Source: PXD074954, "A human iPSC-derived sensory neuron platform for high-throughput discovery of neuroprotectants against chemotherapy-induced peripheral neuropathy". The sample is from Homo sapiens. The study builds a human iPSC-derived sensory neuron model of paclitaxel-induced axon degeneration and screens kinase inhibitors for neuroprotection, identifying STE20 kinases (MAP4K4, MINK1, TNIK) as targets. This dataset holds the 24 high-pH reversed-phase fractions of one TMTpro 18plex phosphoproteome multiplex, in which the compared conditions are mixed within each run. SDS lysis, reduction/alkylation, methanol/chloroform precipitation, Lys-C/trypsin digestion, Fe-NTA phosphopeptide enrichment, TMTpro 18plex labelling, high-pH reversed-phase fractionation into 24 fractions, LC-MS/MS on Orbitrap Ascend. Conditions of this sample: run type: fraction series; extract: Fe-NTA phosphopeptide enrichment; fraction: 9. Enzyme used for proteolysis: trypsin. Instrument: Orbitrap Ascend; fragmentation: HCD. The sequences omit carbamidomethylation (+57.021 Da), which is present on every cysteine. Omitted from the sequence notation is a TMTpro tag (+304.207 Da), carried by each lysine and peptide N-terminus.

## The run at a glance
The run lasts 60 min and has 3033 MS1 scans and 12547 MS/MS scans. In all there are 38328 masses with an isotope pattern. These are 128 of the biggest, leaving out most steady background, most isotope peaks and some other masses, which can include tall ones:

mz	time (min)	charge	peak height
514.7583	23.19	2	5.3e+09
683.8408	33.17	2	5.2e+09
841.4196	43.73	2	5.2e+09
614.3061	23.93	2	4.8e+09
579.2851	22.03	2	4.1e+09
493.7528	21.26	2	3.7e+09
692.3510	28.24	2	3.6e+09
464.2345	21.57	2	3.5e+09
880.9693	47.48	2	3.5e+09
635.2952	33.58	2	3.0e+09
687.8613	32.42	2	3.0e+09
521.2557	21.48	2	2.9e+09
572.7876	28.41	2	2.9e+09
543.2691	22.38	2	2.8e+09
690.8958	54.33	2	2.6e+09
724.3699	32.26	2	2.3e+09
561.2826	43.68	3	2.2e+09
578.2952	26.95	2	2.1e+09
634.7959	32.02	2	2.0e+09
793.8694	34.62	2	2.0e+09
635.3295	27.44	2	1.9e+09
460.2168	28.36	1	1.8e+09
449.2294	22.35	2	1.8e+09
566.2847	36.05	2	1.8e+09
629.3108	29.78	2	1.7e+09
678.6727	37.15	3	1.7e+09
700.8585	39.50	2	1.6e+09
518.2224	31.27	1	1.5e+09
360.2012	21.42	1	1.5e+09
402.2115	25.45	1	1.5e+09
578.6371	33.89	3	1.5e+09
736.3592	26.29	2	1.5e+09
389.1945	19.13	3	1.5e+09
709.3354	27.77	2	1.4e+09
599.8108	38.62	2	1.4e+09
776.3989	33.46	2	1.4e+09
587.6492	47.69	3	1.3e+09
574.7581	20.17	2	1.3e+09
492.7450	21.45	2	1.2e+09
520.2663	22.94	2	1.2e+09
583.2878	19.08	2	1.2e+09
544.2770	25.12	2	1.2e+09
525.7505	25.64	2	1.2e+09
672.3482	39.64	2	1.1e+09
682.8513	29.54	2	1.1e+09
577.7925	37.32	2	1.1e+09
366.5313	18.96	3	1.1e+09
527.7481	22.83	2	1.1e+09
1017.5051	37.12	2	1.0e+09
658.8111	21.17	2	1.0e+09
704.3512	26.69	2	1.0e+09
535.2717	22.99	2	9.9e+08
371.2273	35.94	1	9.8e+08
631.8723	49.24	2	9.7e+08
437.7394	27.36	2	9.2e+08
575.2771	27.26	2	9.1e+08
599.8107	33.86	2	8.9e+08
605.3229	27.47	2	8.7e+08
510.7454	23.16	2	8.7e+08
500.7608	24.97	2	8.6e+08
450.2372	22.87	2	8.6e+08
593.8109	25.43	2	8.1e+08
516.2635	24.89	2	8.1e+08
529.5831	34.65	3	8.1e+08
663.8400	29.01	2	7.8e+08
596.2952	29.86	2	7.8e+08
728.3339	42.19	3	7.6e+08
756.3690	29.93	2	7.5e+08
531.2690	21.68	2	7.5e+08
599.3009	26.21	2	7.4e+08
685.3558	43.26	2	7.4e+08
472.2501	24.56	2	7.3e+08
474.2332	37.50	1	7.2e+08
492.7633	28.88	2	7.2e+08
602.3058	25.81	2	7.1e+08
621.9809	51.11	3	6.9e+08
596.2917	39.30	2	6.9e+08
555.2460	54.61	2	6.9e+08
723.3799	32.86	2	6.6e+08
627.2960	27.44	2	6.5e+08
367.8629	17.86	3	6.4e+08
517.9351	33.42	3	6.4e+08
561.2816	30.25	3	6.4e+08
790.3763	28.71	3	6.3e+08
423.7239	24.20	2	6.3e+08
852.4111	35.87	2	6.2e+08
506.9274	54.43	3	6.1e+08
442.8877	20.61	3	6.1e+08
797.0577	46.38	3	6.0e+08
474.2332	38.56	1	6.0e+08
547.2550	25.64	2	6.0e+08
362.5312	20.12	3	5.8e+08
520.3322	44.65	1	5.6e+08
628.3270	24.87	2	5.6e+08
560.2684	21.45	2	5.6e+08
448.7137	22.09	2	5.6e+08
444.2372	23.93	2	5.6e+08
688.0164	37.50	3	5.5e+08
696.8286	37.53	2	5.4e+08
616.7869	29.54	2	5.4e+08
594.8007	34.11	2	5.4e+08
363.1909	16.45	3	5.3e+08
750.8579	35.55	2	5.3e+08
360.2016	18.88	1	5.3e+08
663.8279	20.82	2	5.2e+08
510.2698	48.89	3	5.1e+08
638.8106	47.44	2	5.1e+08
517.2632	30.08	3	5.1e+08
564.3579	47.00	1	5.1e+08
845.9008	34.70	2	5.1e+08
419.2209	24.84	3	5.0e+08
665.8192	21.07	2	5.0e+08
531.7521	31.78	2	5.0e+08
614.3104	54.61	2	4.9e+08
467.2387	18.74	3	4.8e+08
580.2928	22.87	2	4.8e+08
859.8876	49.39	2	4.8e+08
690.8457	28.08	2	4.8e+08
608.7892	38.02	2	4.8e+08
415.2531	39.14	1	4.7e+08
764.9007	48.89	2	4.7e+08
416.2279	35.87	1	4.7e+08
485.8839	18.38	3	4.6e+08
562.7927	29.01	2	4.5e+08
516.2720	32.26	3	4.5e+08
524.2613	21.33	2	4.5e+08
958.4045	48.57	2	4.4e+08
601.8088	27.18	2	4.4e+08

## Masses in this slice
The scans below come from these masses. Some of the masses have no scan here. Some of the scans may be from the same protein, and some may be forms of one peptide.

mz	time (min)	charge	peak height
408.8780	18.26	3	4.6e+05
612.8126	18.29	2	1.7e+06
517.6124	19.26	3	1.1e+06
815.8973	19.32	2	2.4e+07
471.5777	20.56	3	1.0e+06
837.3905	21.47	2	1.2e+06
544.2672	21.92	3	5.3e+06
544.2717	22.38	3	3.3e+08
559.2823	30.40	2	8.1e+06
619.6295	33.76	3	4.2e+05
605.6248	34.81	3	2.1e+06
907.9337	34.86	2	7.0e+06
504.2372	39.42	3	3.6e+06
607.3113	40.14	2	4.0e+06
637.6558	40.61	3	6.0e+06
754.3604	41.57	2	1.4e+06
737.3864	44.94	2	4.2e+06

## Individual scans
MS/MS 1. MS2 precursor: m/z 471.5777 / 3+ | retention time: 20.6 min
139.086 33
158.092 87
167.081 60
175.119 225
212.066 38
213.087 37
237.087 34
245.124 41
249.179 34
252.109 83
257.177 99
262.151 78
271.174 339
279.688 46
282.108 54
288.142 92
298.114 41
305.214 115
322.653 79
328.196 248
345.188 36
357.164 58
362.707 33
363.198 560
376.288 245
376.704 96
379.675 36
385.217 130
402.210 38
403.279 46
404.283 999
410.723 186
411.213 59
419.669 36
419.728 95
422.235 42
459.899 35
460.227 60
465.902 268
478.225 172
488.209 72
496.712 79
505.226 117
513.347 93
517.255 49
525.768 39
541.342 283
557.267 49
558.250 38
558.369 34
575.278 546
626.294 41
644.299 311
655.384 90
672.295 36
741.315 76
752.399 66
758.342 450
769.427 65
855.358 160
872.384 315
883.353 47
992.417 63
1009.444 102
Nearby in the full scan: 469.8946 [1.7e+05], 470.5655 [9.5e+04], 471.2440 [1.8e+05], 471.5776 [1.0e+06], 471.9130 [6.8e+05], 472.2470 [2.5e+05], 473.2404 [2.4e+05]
Peak annotations: {"175.119": "y1 +R", "262.151": "y2 +S", "363.198": "y3 +T", "478.225": "y4 +D", "575.278": "y5 +P", "288.142": "y5^2", "644.299": "y6 +S[-18.0106]", "322.653": "y6^2", "758.342": "y7 +N", "379.675": "y7^2", "872.384": "y8 +N", "1009.444": "y9 +H", "505.226": "y9^2", "404.283": "b1 +V", "541.342": "b2 +H", "271.174": "b2^2", "655.384": "b3 +N", "328.196": "b3^2", "769.427": "b4 +N", "385.217": "b4^2", "419.728": "b5^2 +S[-18.0106]", "525.768": "b7^2 +PD", "158.092": "y1-17", "245.124": "y2-17", "345.188": "y3-18", "557.267": "y5-18", "558.250": "y5-17", "626.294": "y6-18", "741.315": "y7-17", "855.358": "y8-17", "992.417": "y9-17", "496.712": "y9-17^2", "752.399": "b4-17", "376.704": "b4-17^2", "410.723": "b5-18^2", "411.213": "b5-17^2", "517.255": "b7-17^2", "376.288": "a1", "513.347": "a2", "465.902": "precursor-17^3", "139.086": "int. S[-18.0106]P-28", "167.081": "int. S[-18.0106]P", "213.087": "int. PD", "252.109": "int. HN", "282.108": "int. S[-18.0106]PD", "298.114": "int. NNS[-18.0106]", "305.214": "intact tag"}
Candidate sequences:
  VHNNS[-18.0106]PDTSR: 0.90
From: BUD13 homolog (BUD13, Q9BRD0)

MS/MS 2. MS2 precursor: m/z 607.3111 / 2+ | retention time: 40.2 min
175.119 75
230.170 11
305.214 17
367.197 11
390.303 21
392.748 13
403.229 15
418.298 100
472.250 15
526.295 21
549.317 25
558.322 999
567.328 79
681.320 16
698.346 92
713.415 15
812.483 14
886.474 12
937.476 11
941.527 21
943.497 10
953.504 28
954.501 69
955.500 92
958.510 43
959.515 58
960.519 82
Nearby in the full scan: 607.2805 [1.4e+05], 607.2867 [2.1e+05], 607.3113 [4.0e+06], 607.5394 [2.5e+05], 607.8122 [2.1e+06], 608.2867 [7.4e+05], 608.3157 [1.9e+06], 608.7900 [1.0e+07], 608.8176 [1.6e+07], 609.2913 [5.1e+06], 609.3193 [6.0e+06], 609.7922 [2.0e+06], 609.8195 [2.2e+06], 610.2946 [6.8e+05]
Peak annotations: {"175.119": "y1 +R", "403.229": "y3 +VE", "418.298": "b1 +L", "472.250": "y4-98", "698.346": "y6-98", "713.415": "b4-98", "812.483": "b5-98", "941.527": "b6-98", "390.303": "a1", "558.322": "precursor-98^2", "305.214": "intact tag"}
Candidate sequences:
  LPES[+79.9663]VER: 0.99
From: Flotillin-1 (FLOT1, O75955)

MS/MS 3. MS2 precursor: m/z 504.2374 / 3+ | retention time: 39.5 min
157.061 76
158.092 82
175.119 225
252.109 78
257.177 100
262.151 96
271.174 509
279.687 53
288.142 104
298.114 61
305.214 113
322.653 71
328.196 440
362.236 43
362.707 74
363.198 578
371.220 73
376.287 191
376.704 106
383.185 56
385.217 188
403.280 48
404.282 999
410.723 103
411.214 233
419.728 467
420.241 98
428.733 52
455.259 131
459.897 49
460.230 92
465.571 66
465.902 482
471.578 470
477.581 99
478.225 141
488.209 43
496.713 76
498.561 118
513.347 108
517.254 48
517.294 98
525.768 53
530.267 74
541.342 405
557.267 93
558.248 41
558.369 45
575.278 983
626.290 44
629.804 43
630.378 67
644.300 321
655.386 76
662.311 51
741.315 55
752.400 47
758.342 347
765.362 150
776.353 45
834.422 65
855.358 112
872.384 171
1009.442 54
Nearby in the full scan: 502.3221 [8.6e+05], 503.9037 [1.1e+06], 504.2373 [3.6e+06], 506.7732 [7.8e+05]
Compared with scan 1, the neutral mass is about 97.98 Da heavier. The peaks in common include that scan's b3^2, b4^2, y1, y2, y3, y4, y5 and y5^2.
Peak annotations: {"175.119": "y1 +R", "262.151": "y2 +S", "363.198": "y3 +T", "478.225": "y4 +D", "575.278": "y5 +P", "288.142": "y5^2", "404.282": "b1 +V", "541.342": "b2 +H", "271.174": "b2^2", "655.386": "b3 +N", "328.196": "b3^2", "385.217": "b4^2 +N", "158.092": "y1-17", "557.267": "y5-18", "558.248": "y5-17", "644.300": "y6-98", "322.653": "y6-98^2", "758.342": "y7-98", "872.384": "y8-98", "1009.442": "y9-98", "752.400": "b4-17", "376.704": "b4-17^2", "419.728": "b5-98^2", "525.768": "b7-98^2", "376.287": "a1", "513.347": "a2", "471.578": "precursor-98^3", "498.561": "precursor-17^3", "252.109": "int. HN", "305.214": "intact tag"}
Candidate sequences:
  VHNNS[+79.9663]PDTSR: 0.99
From: BUD13 homolog (BUD13, Q9BRD0)

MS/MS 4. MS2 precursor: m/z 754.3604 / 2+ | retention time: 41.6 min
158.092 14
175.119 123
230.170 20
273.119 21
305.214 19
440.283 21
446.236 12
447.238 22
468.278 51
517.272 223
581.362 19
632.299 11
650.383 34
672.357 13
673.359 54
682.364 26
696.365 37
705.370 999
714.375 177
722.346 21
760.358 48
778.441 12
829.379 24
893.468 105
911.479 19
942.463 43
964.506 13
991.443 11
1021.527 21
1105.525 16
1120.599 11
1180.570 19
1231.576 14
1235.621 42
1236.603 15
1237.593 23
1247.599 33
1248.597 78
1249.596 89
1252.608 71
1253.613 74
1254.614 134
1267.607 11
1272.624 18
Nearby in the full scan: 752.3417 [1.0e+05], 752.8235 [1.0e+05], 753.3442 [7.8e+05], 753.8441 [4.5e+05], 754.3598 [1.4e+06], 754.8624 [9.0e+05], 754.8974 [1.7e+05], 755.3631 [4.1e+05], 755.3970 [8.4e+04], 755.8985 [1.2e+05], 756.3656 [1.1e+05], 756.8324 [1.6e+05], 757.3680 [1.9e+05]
Peak annotations: {"175.119": "y1 +R", "446.236": "y4 +GVD", "517.272": "y5 +A", "632.299": "y6 +D", "760.358": "y8 +GA", "468.278": "b1 +Y", "581.362": "b2 +L", "991.443": "b6", "158.092": "y1-17", "273.119": "y2-17", "829.379": "y9-98", "942.463": "y10-98", "650.383": "b3-98", "778.441": "b5-98", "893.468": "b6-98", "964.506": "b7-98", "1021.527": "b8-98", "1120.599": "b9-98", "1235.621": "b10-98", "440.283": "a1", "705.370": "precursor-98^2", "305.214": "intact tag"}
Candidate sequences:
  YLS[+79.9663]GADAGVDR: 0.99
From: BUD13 homolog (BUD13, Q9BRD0)

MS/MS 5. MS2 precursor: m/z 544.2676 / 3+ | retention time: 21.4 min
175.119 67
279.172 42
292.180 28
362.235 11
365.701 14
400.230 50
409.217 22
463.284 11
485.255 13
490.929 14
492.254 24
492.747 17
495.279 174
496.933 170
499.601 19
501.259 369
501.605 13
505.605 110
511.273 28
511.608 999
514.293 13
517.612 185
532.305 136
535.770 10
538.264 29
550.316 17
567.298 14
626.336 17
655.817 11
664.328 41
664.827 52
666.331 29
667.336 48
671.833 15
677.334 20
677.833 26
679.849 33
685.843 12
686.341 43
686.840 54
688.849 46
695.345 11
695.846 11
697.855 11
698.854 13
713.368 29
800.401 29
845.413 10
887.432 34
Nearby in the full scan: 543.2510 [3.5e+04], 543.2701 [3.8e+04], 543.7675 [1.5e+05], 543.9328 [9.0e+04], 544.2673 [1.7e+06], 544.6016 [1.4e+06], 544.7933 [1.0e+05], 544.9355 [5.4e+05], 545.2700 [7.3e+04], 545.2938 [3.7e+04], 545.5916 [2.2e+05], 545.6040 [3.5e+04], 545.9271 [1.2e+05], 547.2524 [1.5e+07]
Peak annotations: {"175.119": "y1 +R", "400.230": "y3 +PQ", "365.701": "y6^2 +SSR", "409.217": "y7^2 +S", "501.259": "y9^2 +PS", "362.235": "b1 +G", "463.284": "b2 +T", "626.336": "y5-17", "713.368": "y6-17", "800.401": "y7-17", "887.432": "y8-17", "492.254": "y9-18^2", "492.747": "y9-17^2", "535.770": "y10-98^2", "532.305": "b3-98", "567.298": "b9-98^2", "679.849": "b11-98^2", "511.608": "precursor-98^3", "538.264": "precursor-18^3"}
Candidate sequences:
  GTS[+79.9663]PSSSSRPQR: 0.95
From: Nuclear pore complex protein Nup93 (NUP93, Q8N1F7)

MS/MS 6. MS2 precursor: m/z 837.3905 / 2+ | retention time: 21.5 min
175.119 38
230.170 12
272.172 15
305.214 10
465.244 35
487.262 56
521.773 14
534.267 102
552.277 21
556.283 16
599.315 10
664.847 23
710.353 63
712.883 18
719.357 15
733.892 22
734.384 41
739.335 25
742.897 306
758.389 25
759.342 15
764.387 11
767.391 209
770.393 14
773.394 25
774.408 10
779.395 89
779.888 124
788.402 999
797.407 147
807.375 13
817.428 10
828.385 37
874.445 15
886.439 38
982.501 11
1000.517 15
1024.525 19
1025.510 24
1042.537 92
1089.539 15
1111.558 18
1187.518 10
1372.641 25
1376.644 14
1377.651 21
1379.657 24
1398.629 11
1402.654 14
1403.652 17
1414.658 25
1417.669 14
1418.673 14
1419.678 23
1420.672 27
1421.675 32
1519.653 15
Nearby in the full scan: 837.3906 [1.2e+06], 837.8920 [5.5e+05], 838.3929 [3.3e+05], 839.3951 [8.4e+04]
Peak annotations: {"175.119": "y1 +R", "487.262": "y5", "817.428": "y8 +SSR", "874.445": "y9 +G", "1042.537": "y11 +PA", "521.773": "y11^2", "465.244": "b1 +C", "1187.518": "b8", "1024.525": "y11-18", "1025.510": "y11-17", "1111.558": "y12-98", "556.283": "y12-98^2", "534.267": "b2-98", "1089.539": "b8-98", "788.402": "precursor-98^2", "828.385": "precursor-18^2", "305.214": "intact tag"}
Candidate sequences:
  CS[+79.9663]PAGSSRPGSAR: 0.99
From: Inversin (INVS, Q9Y283)

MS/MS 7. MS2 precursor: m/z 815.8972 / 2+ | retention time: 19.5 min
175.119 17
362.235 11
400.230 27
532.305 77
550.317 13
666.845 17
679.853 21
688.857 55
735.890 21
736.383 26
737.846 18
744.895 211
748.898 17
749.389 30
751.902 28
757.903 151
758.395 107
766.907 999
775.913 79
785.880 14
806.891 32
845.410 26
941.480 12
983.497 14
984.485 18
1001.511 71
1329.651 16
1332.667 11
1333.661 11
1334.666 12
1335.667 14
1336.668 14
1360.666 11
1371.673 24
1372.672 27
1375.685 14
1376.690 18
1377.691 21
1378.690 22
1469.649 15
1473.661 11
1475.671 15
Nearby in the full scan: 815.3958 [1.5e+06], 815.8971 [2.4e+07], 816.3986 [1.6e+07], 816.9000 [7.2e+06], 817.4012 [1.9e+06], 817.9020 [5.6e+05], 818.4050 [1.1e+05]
Same neutral mass as scan 5, in a different charge state, but 2 min earlier. Shared peaks include scan 5's b1, y1 and y3.
Peak annotations: {"175.119": "y1 +R", "400.230": "y3 +PQ", "1001.511": "y9", "362.235": "b1 +G", "983.497": "y9-18", "984.485": "y9-17", "532.305": "b3-98", "679.853": "b11-98^2", "766.907": "precursor-98^2", "806.891": "precursor-18^2"}
Candidate sequences:
  GTS[+79.9663]PSSSSRPQR: 0.80
From: Nuclear pore complex protein Nup93 (NUP93, Q8N1F7), if the peptide is right

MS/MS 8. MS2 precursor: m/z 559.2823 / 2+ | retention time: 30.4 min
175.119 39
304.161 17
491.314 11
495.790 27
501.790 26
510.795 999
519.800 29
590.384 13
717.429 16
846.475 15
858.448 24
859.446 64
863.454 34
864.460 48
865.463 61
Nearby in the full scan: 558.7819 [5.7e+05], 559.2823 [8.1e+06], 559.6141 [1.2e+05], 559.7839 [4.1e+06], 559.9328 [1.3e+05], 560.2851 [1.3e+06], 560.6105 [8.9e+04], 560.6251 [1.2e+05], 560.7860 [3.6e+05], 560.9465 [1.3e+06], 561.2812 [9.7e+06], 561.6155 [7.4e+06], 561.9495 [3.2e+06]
Peak annotations: {"175.119": "y1 +R", "304.161": "y2 +E", "491.314": "b2 +SV", "590.384": "b3 +V"}
Candidate sequences:
  SVVGS[+79.9663]ER: 0.90
From: Disks large homolog 5 (DLG5, Q8TDM6) (or a close relative)

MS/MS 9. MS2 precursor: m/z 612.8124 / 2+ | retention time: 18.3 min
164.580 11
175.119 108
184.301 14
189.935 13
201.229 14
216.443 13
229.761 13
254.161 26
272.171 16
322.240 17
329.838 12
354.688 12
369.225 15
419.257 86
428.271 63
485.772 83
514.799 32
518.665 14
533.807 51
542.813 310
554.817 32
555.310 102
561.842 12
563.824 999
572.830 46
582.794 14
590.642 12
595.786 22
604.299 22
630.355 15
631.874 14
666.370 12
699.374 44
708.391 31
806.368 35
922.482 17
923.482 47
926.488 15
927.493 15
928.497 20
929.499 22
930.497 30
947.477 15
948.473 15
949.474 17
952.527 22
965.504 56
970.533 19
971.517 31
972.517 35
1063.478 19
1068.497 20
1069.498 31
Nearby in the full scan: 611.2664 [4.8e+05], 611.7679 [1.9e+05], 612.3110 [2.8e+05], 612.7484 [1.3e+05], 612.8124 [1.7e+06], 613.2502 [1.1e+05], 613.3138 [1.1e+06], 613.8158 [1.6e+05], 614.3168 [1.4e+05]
Peak annotations: {"175.119": "y1 +R", "428.271": "y3 +PR", "806.368": "y6 +PNS[+79.9663]", "419.257": "b1 +N", "630.355": "b3 +PN", "708.391": "y6-98", "699.374": "b4-98", "952.527": "b6-98", "563.824": "precursor-98^2", "604.299": "precursor-17^2", "254.161": "int. PR"}
Candidate sequences:
  NPNS[+79.9663]PRR: 0.85
From: Ataxin-7-like protein 3 (ATXN7L3, Q14CW9)

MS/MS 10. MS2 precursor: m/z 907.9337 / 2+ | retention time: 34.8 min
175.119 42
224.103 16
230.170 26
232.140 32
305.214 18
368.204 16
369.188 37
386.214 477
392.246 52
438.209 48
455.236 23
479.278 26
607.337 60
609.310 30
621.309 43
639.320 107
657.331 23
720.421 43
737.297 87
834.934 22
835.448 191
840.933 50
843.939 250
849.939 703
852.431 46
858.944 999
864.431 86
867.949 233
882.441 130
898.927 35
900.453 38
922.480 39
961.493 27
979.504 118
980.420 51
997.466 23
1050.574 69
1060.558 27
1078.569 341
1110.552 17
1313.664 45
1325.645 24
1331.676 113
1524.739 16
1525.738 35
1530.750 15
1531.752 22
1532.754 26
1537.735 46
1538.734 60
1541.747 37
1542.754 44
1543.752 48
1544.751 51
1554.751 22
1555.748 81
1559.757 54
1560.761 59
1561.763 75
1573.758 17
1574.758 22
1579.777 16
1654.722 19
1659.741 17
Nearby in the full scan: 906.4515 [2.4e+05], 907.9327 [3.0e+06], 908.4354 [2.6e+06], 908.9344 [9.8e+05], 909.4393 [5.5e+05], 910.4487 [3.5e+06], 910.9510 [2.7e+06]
Peak annotations: {"175.119": "y1 +R", "232.140": "y2 +G", "386.214": "y4 +PG", "737.297": "y7 +PSS[+79.9663]", "980.420": "y10 +SGV", "392.246": "b1 +S", "479.278": "b2 +S", "607.337": "b3 +Q", "720.421": "b4 +L", "835.448": "b5 +D", "922.480": "b6 +S", "979.504": "b7 +G", "1078.569": "b8 +V", "368.204": "y4-18", "369.188": "y4-17", "455.236": "y5-98", "639.320": "y7-98", "882.441": "y10-98", "997.466": "y11-98", "1110.552": "y12-98", "1325.645": "y14-98", "961.493": "b7-18", "1060.558": "b8-18", "1331.676": "b11-98", "1050.574": "a8", "858.944": "precursor-98^2", "898.927": "precursor-18^2", "305.214": "intact tag"}
Candidate sequences:
  SSQLDSGVPSS[+79.9663]PGGR: 0.98
From: Ubiquitin carboxyl-terminal hydrolase 31 (USP31, Q70CQ4)

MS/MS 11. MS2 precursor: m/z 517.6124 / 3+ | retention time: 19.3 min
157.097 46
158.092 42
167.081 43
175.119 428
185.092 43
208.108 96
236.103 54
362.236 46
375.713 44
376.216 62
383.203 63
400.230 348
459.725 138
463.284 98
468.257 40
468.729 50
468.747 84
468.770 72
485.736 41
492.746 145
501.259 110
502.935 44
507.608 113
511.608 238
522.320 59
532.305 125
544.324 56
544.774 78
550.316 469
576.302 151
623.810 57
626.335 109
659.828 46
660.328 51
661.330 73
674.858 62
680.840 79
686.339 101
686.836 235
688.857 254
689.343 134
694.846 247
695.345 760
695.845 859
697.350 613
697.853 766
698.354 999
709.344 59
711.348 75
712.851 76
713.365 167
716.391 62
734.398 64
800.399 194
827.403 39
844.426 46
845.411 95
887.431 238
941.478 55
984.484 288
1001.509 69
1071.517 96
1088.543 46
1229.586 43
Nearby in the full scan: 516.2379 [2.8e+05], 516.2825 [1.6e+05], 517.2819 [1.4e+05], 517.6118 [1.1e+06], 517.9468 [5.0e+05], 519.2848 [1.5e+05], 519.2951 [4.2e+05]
Compared with scan 5, this peptide measures about 79.97 Da lighter. Shared peaks include scan 5's b1, b2, y1, y3 and y9^2.
Peak annotations: {"175.119": "y1 +R", "400.230": "y3 +PQ", "1001.509": "y9", "501.259": "y9^2", "1088.543": "y10 +S", "544.774": "y10^2", "362.236": "b1 +G", "463.284": "b2 +T", "550.316": "b3 +S", "734.398": "b5 +PS", "576.302": "b9^2", "688.857": "b11^2 +PQ", "158.092": "y1-17", "383.203": "y3-17", "626.335": "y5-17", "713.365": "y6-17", "800.399": "y7-17", "887.431": "y8-17", "984.484": "y9-17", "492.746": "y9-17^2", "1071.517": "y10-17", "532.305": "b3-18", "716.391": "b5-18", "522.320": "a3", "511.608": "precursor-18^3"}
Candidate sequences:
  GTSPSSSSRPQR: 0.99
From: Nuclear pore complex protein Nup93 (NUP93, Q8N1F7)

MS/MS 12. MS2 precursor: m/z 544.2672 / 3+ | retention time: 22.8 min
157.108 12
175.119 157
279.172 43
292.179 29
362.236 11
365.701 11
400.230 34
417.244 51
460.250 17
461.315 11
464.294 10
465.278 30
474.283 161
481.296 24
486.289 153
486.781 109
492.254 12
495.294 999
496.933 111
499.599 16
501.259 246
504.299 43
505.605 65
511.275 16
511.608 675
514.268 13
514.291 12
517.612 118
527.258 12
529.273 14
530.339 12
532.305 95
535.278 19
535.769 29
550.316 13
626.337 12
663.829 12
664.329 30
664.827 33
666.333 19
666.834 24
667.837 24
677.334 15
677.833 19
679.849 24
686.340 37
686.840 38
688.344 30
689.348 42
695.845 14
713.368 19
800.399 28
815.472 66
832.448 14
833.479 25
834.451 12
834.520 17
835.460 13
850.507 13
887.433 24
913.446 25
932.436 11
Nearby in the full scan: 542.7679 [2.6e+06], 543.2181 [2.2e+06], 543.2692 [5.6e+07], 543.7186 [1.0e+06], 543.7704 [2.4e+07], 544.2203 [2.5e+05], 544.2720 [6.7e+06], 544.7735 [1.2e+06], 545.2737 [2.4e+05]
The same precursor as scan 5. The peaks in common include that scan's b1, y1, y3, y6^2 and y9^2.
Peak annotations: {"175.119": "y1 +R", "400.230": "y3 +PQ", "365.701": "y6^2 +SSR", "501.259": "y9^2 +PSS", "362.236": "b1 +G", "157.108": "y1-18", "626.337": "y5-17", "713.368": "y6-17", "800.399": "y7-17", "887.433": "y8-17", "492.254": "y9-18^2", "535.769": "y10-98^2", "532.305": "b3-98", "679.849": "b11-98^2", "511.608": "precursor-98^3"}
Candidate sequences:
  GTS[+79.9663]PSSSSRPQR: 0.85
  GTSPS[+79.9663]SSSRPQR: 0.10
Localization is not certain.
From: Nuclear pore complex protein Nup93 (NUP93, Q8N1F7)

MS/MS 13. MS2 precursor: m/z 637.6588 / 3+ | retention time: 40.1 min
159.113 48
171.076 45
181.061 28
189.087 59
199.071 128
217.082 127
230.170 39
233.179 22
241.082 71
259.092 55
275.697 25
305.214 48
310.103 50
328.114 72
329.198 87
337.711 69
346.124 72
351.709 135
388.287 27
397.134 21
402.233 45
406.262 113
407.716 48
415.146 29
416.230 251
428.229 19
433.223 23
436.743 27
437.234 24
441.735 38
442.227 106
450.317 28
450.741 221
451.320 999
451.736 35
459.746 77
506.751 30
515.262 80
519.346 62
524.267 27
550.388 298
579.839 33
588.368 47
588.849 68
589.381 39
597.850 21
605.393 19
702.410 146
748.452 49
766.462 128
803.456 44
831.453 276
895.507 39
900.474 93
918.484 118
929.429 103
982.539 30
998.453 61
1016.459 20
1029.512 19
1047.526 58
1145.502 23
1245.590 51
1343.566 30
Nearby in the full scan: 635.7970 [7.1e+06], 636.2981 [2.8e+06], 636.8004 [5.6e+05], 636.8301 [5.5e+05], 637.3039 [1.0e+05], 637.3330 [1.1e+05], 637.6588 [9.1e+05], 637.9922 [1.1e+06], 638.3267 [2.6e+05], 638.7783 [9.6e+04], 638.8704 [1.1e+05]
Peak annotations: {"451.320": "y1 +K", "550.388": "y2 +V", "275.697": "y2^2", "766.462": "y4 +ES", "895.507": "y5 +E", "982.539": "y6 +S", "406.262": "b1 +T", "519.346": "b2 +L", "929.429": "b5 +S[+79.9663]NE", "1016.459": "b6 +S", "1145.502": "b7 +E", "748.452": "y4-18", "588.368": "b3-98", "702.410": "b4-98", "831.453": "b5-98", "918.484": "b6-98", "998.453": "b6-18", "1047.526": "b7-98", "1343.566": "b9-18", "189.087": "int. ES-28", "199.071": "int. ES-18", "217.082": "int. ES", "241.082": "int. EE-18", "259.092": "int. EE", "328.114": "int. ESE-18", "346.124": "int. ESE", "305.214": "intact tag"}
Candidate sequences:
  TLS[+79.9663]NESEESVK: 0.99
From: Lysine-specific demethylase 2B (KDM2B, Q8NHM5)

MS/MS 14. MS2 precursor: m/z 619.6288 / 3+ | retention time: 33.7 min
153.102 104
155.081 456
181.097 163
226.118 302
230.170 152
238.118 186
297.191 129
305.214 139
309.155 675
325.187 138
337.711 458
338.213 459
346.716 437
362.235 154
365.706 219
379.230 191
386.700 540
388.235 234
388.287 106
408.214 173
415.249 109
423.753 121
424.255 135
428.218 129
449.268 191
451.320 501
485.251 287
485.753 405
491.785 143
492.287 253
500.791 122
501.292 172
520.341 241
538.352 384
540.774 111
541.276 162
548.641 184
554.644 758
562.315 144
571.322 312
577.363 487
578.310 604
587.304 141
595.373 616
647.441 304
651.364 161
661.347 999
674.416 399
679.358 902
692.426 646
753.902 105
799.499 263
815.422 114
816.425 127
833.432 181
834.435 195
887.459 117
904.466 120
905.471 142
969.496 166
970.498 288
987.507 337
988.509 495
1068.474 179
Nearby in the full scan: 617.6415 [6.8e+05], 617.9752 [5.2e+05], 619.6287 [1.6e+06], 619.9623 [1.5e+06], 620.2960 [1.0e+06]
Peak annotations: {"451.320": "y1 +K", "386.700": "y4^2 +PGS[+79.9663]", "362.235": "b1 +G", "449.268": "b2 +S", "578.310": "b3 +E", "679.358": "b4 +T", "833.432": "b6 +PG", "904.466": "b7 +A", "520.341": "y2-98", "577.363": "y3-98", "674.416": "y4-98", "337.711": "y4-98^2", "428.218": "y5-98^2", "540.774": "y8-98^2", "661.347": "b4-18", "815.422": "b6-18", "987.507": "b8-98", "651.364": "a4", "226.118": "int. PGA", "305.214": "intact tag", "834.435": "b6 M+1"}
Candidate sequences:
  GSETPGAT[+79.9663]PGS[+79.9663]K: 0.95
From: Splicing factor 3B subunit 1 (SF3B1, O75533)

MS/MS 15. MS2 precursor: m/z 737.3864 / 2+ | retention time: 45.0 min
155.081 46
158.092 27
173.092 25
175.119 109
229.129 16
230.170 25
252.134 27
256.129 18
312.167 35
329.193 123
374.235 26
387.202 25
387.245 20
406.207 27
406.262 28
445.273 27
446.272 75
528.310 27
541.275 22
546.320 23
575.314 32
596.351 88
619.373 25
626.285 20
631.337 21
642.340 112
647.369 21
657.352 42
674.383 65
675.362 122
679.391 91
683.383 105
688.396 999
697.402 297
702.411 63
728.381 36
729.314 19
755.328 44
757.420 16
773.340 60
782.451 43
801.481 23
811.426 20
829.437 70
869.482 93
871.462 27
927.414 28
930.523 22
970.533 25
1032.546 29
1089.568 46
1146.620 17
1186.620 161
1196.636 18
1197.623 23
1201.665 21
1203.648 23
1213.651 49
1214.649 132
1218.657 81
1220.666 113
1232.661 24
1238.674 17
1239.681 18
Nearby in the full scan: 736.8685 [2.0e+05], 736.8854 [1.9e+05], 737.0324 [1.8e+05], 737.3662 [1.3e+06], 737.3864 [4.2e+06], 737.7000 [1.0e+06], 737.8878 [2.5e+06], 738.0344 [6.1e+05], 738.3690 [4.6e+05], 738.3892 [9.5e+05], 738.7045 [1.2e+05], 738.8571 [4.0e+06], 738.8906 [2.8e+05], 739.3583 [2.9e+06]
Peak annotations: {"175.119": "y1 +R", "446.272": "y4 +SLA", "575.314": "y5 +E", "674.383": "y6 +V", "406.262": "b1 +T", "619.373": "b3 +VN", "158.092": "y1-17", "229.129": "y2-17", "657.352": "y6-17", "757.420": "y7-98", "871.462": "y8-98", "970.533": "y9-98", "702.411": "b4-98", "801.481": "b5-98", "930.523": "b6-98", "1201.665": "b9-98", "688.396": "precursor-98^2", "728.381": "precursor-18^2"}
Candidate sequences:
  TVNT[+79.9663]VESLAR: 0.99
From: OTU domain-containing protein 7A (OTUD7A, Q8TE49)

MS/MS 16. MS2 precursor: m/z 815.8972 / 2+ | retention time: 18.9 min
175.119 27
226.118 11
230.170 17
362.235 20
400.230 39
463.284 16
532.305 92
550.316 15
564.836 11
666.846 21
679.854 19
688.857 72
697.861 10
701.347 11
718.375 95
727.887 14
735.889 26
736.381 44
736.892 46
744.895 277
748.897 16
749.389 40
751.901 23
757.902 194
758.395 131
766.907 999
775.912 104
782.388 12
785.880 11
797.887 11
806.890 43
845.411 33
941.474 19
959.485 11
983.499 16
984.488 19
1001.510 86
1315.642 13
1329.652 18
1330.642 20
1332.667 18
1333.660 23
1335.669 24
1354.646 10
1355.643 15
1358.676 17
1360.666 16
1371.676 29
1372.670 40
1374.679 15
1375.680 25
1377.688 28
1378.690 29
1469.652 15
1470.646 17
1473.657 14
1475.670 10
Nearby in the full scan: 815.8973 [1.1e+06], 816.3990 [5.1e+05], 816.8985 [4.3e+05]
Same neutral mass as scan 12, in a different charge state, but 4 min earlier. The peaks in common include scan 12's b1, y1 and y3.
Peak annotations: {"175.119": "y1 +R", "400.230": "y3 +PQ", "1001.510": "y9", "362.235": "b1 +G", "463.284": "b2 +T", "983.499": "y9-18", "984.488": "y9-17", "532.305": "b3-98", "679.854": "b11-98^2", "766.907": "precursor-98^2", "806.890": "precursor-18^2", "226.118": "int. PQ"}
Candidate sequences:
  GTS[+79.9663]PSSSSRPQR: 0.80
From: Nuclear pore complex protein Nup93 (NUP93, Q8N1F7), if the peptide is right

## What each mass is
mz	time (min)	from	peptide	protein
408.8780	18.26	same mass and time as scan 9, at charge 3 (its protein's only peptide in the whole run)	NPNS[+79.9663]PRR	ATXN7L3 (rests on one peptide)
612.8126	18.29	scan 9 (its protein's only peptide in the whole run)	NPNS[+79.9663]PRR	ATXN7L3 (rests on one peptide)
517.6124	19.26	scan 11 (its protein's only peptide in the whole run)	GTSPSSSSRPQR	NUP93 (rests on one peptide)
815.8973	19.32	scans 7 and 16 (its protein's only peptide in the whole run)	GTS[+79.9663]PSSSSRPQR (uncertain)	NUP93, if the peptide is right (rests on one peptide)
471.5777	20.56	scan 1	VHNNS[-18.0106]PDTSR	BUD13
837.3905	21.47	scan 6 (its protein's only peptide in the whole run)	CS[+79.9663]PAGSSRPGSAR	INVS (rests on one peptide)
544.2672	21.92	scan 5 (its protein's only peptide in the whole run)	GTS[+79.9663]PSSSSRPQR	NUP93 (rests on one peptide)
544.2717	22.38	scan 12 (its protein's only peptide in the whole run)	GTS[+79.9663]PSSSSRPQR (site uncertain)	NUP93 (rests on one peptide)
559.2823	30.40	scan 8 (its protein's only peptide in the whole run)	SVVGS[+79.9663]ER	DLG5 (or a close relative) (rests on one peptide)
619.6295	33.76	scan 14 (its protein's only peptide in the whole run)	GSETPGAT[+79.9663]PGS[+79.9663]K	SF3B1 (rests on one peptide)
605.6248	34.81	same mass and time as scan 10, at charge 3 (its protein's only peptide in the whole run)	SSQLDSGVPSS[+79.9663]PGGR	USP31 (rests on one peptide)
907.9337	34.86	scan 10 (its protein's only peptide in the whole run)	SSQLDSGVPSS[+79.9663]PGGR	USP31 (rests on one peptide)
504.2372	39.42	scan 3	VHNNS[+79.9663]PDTSR	BUD13
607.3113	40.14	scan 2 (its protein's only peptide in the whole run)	LPES[+79.9663]VER	FLOT1 (rests on one peptide)
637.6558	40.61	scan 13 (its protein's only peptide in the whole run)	TLS[+79.9663]NESEESVK	KDM2B (rests on one peptide)
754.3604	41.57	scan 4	YLS[+79.9663]GADAGVDR	BUD13
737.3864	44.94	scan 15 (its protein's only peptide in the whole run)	TVNT[+79.9663]VESLAR	OTUD7A (rests on one peptide)

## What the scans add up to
- Scans 1, 3 and 4: 2 peptides of BUD13 homolog (BUD13, Q9BRD0). These scans cover residues 16-26 and 244-253 of its 619 residues.